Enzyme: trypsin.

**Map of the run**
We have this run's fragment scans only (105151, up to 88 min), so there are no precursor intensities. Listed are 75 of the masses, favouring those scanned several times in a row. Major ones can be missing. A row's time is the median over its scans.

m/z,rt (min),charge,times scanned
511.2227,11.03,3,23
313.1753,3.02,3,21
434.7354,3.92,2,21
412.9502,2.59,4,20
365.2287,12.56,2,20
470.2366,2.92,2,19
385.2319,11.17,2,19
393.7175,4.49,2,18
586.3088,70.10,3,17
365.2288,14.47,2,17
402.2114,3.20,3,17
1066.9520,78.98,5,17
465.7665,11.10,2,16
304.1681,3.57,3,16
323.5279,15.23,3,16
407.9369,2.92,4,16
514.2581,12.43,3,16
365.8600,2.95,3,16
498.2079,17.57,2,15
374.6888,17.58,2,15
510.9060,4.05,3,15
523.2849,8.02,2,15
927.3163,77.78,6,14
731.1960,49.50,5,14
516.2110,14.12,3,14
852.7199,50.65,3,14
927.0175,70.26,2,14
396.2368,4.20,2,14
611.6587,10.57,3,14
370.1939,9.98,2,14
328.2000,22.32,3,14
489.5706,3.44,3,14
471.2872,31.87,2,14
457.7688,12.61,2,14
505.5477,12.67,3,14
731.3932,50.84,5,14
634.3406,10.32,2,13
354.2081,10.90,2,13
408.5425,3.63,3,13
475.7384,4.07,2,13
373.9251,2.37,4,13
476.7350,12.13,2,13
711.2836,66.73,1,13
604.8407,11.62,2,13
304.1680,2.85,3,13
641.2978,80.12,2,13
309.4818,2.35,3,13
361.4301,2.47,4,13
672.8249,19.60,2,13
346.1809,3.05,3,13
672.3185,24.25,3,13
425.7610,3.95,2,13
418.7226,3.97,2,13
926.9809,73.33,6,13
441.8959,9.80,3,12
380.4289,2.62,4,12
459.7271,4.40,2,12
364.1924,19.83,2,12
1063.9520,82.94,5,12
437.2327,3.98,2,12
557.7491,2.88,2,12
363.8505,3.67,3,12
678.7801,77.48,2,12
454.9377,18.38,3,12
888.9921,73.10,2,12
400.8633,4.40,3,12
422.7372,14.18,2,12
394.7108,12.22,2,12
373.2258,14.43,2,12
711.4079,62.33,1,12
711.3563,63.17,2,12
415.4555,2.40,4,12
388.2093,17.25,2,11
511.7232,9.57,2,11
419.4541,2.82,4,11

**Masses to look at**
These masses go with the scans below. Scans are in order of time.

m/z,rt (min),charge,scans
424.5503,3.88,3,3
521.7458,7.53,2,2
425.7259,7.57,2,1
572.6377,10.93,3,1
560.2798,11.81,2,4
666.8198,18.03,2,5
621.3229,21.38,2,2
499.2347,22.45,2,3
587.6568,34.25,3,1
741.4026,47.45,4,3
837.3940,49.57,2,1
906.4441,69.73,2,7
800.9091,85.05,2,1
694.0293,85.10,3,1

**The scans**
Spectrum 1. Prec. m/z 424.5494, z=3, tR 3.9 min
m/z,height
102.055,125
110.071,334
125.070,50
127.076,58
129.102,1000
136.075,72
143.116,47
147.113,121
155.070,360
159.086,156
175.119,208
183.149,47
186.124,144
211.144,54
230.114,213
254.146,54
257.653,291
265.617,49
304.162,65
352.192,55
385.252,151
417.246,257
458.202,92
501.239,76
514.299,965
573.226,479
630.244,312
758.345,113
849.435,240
Peptide matches:
1) DRDADGKPLER [0.99]
Matched peaks: 102.055: imm E, 175.119: y1, 183.149: int(PL-CO), 186.124: int(GK), 211.144: int(PL), 257.653: y4^2, 304.162: y2, 417.246: y3, 458.202: b4, 514.299: y4, 573.226: b5, 630.244: b6, 758.345: b7

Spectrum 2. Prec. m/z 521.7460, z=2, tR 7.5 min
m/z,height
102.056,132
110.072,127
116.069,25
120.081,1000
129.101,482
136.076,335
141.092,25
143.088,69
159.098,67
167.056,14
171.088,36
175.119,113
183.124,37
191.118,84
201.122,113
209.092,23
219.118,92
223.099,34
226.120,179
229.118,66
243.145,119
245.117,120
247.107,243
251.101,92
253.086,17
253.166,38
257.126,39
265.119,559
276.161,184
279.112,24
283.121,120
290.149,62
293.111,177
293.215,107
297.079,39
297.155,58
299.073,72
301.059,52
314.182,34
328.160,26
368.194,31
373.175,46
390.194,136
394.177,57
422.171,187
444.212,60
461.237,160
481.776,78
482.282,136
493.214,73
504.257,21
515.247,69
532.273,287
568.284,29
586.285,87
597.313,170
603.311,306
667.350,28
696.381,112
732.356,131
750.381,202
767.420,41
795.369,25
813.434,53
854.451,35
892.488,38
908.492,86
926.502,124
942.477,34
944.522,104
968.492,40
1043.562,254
Peptide matches:
1) EYFAAANKE [0.99]
Matched peaks: 102.056: a1, 120.081: imm F, 136.076: imm Y, 243.145: int(NK), 257.126: int(AAN), 265.119: a2, 276.161: y2, 290.149: int(FAA), 293.111: b2, 314.182: int(ANK), 328.160: int(AAAN), 373.175: y3-NH3, 390.194: y3, 422.171: b3-H2O, 444.212: y4-NH3, 461.237: y4, 493.214: b4-H2O, 515.247: y5-NH3, 532.273: y5, 586.285: y6-NH3, 603.311: y6, 750.381: y7

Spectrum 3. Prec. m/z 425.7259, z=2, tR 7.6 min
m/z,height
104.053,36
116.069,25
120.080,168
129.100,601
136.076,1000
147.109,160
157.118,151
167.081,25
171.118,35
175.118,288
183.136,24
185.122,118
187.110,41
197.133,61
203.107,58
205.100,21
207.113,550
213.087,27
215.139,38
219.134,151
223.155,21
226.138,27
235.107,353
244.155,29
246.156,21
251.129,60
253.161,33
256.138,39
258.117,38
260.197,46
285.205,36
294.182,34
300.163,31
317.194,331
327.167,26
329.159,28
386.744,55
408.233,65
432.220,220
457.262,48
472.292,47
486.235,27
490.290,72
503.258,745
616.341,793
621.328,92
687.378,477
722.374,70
Peptide matches:
1) YAIADAAR [0.99]
Matched peaks: 136.076: imm Y, 175.118: y1, 207.113: a2, 235.107: b2, 246.156: y2, 300.163: y3-NH3, 317.194: y3, 432.220: y4, 486.235: y5-NH3, 503.258: y5, 616.341: y6, 687.378: y7

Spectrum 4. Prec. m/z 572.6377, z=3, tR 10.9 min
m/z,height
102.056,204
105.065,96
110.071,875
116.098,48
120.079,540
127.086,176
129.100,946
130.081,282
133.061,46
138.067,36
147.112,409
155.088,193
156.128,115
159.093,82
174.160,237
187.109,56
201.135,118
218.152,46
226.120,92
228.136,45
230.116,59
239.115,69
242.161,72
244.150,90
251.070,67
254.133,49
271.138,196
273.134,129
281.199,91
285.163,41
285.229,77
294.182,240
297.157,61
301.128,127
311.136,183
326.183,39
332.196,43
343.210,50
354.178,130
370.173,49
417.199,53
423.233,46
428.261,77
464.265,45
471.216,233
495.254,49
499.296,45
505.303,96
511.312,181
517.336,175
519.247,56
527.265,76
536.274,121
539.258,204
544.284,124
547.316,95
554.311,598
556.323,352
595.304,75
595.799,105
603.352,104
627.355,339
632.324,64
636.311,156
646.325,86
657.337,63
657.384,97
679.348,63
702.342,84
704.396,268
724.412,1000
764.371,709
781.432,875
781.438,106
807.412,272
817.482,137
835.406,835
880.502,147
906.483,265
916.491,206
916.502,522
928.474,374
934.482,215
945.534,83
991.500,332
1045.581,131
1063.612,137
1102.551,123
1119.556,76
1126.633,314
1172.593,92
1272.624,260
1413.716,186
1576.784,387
Peptide matches: not identified

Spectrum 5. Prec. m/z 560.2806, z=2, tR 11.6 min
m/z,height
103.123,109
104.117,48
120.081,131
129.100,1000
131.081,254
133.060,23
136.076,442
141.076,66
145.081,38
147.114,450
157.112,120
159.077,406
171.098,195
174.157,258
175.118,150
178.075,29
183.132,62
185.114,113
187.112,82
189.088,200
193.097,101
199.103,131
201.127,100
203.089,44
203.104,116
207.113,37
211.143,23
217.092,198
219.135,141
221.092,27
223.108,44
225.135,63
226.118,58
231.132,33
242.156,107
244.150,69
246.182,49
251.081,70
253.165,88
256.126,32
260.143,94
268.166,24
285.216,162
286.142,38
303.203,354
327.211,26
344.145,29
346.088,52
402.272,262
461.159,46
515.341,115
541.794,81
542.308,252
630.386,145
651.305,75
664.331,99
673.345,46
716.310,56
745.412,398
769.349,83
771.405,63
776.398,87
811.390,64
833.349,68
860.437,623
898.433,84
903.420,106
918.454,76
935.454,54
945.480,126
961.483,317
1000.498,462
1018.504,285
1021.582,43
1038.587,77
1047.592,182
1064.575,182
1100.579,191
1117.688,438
Peptide matches:
1) TGTDDDIVGVK [0.99]
Matched peaks: 131.081: a2, 147.114: y1, 159.077: b2, 246.182: y2, 303.203: y3, 344.145: int(DDI), 346.088: int(DDD), 402.272: y4, 630.386: y6, 745.412: y7, 860.437: y8, 961.483: y9, 1000.498: y10-H2O, 1018.504: y10

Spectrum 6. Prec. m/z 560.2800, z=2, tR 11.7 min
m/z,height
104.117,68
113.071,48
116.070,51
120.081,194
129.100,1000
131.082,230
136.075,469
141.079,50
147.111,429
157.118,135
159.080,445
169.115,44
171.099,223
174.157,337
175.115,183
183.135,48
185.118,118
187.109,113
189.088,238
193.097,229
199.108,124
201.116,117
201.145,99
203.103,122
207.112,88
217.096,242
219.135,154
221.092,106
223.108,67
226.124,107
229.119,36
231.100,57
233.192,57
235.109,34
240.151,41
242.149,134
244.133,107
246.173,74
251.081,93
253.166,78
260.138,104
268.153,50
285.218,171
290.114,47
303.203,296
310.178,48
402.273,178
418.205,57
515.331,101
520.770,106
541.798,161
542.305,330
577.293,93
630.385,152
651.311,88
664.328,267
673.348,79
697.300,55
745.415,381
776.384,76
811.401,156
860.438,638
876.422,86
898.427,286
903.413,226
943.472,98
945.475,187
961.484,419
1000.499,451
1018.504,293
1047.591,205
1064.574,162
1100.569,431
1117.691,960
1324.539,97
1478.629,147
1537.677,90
The same precursor as scan 5 and at about the same time. The peaks in common include scan 5's y1, y3, y4, y6, y7, y8, y9 and y10.
Peptide matches:
1) TGTDDDIVGVK [0.99]
Matched peaks: 131.082: a2, 147.111: y1, 159.080: b2, 303.203: y3, 402.273: y4, 630.385: y6, 745.415: y7, 860.438: y8, 943.472: y9-H2O, 961.484: y9, 1000.499: y10-H2O, 1018.504: y10

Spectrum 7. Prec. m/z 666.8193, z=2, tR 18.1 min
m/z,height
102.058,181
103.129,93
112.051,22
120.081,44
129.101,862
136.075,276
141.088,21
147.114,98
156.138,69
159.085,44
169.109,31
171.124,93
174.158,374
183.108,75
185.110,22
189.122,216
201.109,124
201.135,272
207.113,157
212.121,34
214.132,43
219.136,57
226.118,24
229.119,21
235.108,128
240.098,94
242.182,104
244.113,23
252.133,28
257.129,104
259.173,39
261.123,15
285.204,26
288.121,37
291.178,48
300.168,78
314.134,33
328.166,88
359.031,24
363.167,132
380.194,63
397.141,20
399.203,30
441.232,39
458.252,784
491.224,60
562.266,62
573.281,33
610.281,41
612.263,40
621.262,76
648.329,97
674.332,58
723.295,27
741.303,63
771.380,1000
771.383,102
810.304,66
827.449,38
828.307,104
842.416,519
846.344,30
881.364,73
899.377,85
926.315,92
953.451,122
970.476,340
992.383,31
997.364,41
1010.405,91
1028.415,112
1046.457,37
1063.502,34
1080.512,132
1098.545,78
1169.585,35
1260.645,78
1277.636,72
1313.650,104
Peptide matches:
1) YAQQAPTDPWR [0.99]
Matched peaks: 136.075: imm Y, 207.113: a2, 235.108: b2, 314.134: int(PTD), 363.167: b3, 458.252: y3, 491.224: b4, 562.266: b5, 573.281: y4, 674.332: y5, 771.380: y6, 842.416: y7, 953.451: y8-NH3, 970.476: y8, 1080.512: y9-H2O, 1098.545: y9, 1169.585: y10

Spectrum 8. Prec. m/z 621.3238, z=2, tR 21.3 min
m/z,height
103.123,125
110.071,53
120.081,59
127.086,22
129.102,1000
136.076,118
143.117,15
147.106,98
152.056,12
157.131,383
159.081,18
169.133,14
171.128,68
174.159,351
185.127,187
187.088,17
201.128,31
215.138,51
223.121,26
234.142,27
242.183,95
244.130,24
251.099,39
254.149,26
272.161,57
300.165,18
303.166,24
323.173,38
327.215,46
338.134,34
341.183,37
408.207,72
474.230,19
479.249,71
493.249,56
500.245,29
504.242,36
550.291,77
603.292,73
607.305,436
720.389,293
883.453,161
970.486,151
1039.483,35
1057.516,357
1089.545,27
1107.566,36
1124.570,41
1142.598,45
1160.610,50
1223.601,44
Peptide matches:
1) ALSSYLGAASSSK [0.99]
Matched peaks: 129.102: y1-H2O, 136.076: imm Y, 157.131: a2, 185.127: b2, 234.142: y2, 254.149: b3-H2O, 272.161: b3, 303.166: y3-H2O, 338.134: int(SSY), 341.183: b4-H2O, 408.207: y4, 479.249: y5, 504.242: b5-H2O, 607.305: y7, 720.389: y8, 883.453: y9, 970.486: y10, 1057.516: y11

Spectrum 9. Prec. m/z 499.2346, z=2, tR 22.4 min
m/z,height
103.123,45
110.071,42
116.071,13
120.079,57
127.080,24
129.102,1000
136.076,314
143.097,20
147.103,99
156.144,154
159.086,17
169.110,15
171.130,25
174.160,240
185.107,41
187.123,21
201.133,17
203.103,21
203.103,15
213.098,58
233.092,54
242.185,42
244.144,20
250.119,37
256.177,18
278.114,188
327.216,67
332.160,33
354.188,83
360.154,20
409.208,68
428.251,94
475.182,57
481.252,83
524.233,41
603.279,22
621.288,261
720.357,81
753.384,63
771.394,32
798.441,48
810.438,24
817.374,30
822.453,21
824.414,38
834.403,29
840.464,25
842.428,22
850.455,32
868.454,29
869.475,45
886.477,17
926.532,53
Peptide matches:
1) YNVPDFDK [0.99]
Matched peaks: 120.079: imm F, 129.102: y1-H2O, 136.076: imm Y, 250.119: a2, 278.114: b2, 360.154: b3-NH3, 409.208: y3, 475.182: int(PDFD), 524.233: y4, 603.279: y5-H2O, 621.288: y5, 720.357: y6, 817.374: y7-NH3, 834.403: y7

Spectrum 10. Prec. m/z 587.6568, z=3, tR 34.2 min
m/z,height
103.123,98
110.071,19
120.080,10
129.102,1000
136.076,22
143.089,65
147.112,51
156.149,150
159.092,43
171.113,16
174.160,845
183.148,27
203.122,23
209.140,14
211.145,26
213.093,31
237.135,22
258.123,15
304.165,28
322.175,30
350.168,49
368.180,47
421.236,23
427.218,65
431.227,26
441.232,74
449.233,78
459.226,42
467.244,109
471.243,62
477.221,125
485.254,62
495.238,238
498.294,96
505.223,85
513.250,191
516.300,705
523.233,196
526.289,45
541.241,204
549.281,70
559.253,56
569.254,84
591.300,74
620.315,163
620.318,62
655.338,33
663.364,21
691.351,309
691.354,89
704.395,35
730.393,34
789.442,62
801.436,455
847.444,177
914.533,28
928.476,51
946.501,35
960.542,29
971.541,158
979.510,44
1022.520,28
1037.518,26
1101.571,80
Peptide matches:
1) HVSPAGAAVGLPLTDVEK [0.99]
Matched peaks: 110.071: imm H, 129.102: y1-H2O, 147.112: y1, 209.140: a2, 237.135: b2, 427.218: int(PLTD), 526.289: int(PLTDV), 549.281: b6, 591.300: y5, 620.315: b7, 691.351: b8, 704.395: y6, 801.436: y7, 847.444: b10, 914.533: y8, 960.542: b11, 971.541: y9

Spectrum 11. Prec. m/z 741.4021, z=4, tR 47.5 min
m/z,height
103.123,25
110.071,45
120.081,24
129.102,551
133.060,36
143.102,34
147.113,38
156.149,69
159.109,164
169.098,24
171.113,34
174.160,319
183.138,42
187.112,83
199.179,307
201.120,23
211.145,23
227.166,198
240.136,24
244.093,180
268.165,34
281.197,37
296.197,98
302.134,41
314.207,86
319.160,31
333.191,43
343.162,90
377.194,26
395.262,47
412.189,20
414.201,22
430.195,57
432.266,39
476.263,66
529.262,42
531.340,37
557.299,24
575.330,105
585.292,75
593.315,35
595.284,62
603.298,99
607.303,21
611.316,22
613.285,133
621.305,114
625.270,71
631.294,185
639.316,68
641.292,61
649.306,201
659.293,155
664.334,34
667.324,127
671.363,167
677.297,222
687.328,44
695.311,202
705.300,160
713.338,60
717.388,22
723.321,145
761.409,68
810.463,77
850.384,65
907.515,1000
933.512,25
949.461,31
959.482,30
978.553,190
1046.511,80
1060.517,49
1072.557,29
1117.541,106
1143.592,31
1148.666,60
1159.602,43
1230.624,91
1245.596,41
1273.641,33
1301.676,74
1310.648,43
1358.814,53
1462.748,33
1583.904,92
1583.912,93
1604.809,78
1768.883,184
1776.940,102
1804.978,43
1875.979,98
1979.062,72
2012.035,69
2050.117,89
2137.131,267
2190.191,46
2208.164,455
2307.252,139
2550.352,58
Peptide matches:
1) LLSVDQVASANSGHPGAPLGLAPAAHVVWK [0.99]
Matched peaks: 110.071: imm H, 129.102: y1-H2O, 147.113: y1, 199.179: a2, 240.136: int(APA), 268.165: int(PLG), 296.197: b3-H2O, 302.134: int(SVD), 314.207: b3, 333.191: y2, 343.162: int(VDQ), 377.194: int(PAAH), 395.262: b4-H2O, 414.201: int(DQVA), 430.195: int(SVDQ), 432.266: y3, 476.263: int(PAAHV), 575.330: int(PAAHVV), 810.463: y7, 907.515: y8, 978.553: y9, 1148.666: y11, 1358.814: y13, 1583.904: y16, 1604.809: b17, 1979.062: y20, 2050.117: y21, 2137.131: y22, 2190.191: y23-H2O, 2208.164: y23, 2307.252: y24, 2550.352: y26

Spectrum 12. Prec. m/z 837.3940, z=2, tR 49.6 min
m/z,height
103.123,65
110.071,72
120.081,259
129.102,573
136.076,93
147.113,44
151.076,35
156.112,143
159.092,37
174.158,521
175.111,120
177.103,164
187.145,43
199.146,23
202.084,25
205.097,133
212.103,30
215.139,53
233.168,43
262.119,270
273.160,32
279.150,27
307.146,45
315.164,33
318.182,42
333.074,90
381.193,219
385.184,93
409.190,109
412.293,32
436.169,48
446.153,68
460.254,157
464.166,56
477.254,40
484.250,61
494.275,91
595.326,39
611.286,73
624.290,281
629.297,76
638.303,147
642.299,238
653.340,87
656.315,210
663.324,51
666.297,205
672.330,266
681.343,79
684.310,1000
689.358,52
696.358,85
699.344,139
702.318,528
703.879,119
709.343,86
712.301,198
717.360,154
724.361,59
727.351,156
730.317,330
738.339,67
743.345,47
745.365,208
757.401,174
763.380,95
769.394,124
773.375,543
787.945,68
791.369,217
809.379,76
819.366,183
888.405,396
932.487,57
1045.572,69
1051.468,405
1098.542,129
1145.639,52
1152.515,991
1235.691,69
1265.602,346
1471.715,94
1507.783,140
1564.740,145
Peptide matches:
1) GFGFITYDTPDAVDR [0.99]
Matched peaks: 120.081: imm F, 136.076: imm Y, 177.103: a2, 205.097: b2, 262.119: b3, 318.182: int(GFI), 381.193: a4, 409.190: b4, 460.254: y4, 672.330: y6, 773.375: y7, 888.405: y8, 1051.468: y9, 1152.515: y10, 1265.602: y11

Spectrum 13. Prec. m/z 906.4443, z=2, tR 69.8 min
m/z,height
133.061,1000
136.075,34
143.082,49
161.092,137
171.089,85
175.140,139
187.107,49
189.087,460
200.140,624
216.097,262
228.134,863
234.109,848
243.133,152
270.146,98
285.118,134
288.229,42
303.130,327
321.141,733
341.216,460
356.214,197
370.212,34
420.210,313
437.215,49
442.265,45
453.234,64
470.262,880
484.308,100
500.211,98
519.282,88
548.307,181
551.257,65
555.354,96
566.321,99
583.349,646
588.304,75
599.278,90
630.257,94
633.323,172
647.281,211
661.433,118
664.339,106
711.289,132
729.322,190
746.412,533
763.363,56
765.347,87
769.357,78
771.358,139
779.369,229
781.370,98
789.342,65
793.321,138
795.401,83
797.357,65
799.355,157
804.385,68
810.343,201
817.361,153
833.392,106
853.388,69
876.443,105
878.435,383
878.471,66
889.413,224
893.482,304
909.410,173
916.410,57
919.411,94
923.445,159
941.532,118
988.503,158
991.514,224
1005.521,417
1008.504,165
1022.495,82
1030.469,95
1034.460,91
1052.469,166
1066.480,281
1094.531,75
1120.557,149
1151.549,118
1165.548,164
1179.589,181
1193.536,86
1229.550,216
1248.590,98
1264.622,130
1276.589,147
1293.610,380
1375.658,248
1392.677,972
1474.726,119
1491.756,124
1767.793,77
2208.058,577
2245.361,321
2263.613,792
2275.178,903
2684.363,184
Peptide matches:
1) NIIELYFDNGNVVSTN [0.99]
Matched peaks: 133.061: y1, 136.075: imm Y, 161.092: int(ST-CO), 187.107: int(VS), 189.087: int(ST), 200.140: a2, 216.097: y2-H2O, 228.134: b2, 234.109: y2, 243.133: int(IE), 303.130: y3-H2O, 321.141: y3, 341.216: b3, 370.212: int(GNVV), 420.210: y4, 442.265: a4, 453.234: b4-NH3, 470.262: b4, 519.282: y5, 555.354: a5, 566.321: b5-NH3, 583.349: b5, 633.323: y6, 746.412: b6, 804.385: y8, 876.443: b7-NH3, 893.482: b7, 919.411: y9, 1008.504: b8, 1066.480: y10, 1179.589: b10, 1229.550: y11, 1276.589: b11-NH3, 1293.610: b11, 1375.658: b12-NH3, 1392.677: b12, 1474.726: b13-NH3, 1491.756: b13

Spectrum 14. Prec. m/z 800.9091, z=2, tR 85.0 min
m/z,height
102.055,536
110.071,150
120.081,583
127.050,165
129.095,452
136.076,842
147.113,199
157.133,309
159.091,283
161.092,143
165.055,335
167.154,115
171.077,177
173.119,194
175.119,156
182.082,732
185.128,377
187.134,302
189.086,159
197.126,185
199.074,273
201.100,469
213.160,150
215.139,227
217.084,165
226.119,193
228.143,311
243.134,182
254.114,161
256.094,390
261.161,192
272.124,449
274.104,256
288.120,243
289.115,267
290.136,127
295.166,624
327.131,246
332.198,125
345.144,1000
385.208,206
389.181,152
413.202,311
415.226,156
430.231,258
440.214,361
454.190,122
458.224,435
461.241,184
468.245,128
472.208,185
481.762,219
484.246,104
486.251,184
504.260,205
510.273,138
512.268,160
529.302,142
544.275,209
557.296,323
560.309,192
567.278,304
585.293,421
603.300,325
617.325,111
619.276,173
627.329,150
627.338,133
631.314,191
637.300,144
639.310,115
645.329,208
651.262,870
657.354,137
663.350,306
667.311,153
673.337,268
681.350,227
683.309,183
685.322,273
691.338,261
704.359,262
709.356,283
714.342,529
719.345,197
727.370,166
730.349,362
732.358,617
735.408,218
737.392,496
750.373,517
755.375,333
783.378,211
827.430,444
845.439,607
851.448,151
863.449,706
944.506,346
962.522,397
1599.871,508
Peptide matches:
1) TSTIEAFLVGSEALY [0.99]
Matched peaks: 102.055: imm E, 120.081: imm F, 136.076: imm Y, 161.092: a2, 171.077: b2-H2O, 182.082: y1, 189.086: b2, 256.094: int(GSE-H2O), 272.124: b3-H2O, 274.104: int(GSE), 288.120: int(SEA), 290.136: b3, 295.166: y2, 332.198: int(AFL), 345.144: int(GSEA), 385.208: b4-H2O, 461.241: int(IEAF), 585.293: b6-H2O, 603.300: b6, 639.310: y6, 732.358: b7-H2O, 750.373: b7, 845.439: b8-H2O, 851.448: y8, 863.449: b8, 944.506: b9-H2O, 962.522: b9

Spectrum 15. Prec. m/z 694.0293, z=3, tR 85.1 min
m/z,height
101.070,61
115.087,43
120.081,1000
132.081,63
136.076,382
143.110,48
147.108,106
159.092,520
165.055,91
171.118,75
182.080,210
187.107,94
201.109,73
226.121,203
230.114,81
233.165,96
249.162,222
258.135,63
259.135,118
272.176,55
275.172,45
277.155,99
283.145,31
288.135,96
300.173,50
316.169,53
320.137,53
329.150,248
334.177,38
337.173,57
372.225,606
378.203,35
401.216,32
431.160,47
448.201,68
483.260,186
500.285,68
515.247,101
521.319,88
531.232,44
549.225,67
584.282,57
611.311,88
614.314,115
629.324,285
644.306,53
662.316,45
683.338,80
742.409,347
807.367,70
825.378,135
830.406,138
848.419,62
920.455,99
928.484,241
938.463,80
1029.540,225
Peptide matches:
1) LYTQGFDILTWLEQPQK [0.99]
Matched peaks: 101.070: imm Q, 120.081: imm F, 136.076: imm Y, 159.092: imm W, 226.121: int(QP), 230.114: int(TQ), 249.162: a2, 272.176: int(WL-CO), 275.172: y2, 277.155: b2, 288.135: int(TW), 300.173: int(WL), 372.225: y3, 378.203: b3, 401.216: int(LTW), 483.260: y4-NH3, 500.285: y4, 611.311: y5-H2O, 629.324: y5, 742.409: y6, 807.367: b7-H2O, 825.378: b7, 920.455: b8-H2O, 928.484: y7, 938.463: b8, 1029.540: y8

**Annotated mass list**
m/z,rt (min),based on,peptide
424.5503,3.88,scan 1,DRDADGKPLER
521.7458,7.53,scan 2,EYFAAANKE
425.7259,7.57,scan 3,YAIADAAR
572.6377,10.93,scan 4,unknown
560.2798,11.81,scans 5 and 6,TGTDDDIVGVK
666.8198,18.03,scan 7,YAQQAPTDPWR
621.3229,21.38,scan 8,ALSSYLGAASSSK
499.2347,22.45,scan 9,YNVPDFDK
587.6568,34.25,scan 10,HVSPAGAAVGLPLTDVEK
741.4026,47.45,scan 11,LLSVDQVASANSGHPGAPLGLAPAAHVVWK
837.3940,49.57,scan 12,GFGFITYDTPDAVDR
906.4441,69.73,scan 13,NIIELYFDNGNVVSTN
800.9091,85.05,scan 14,TSTIEAFLVGSEALY
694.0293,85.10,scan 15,LYTQGFDILTWLEQPQK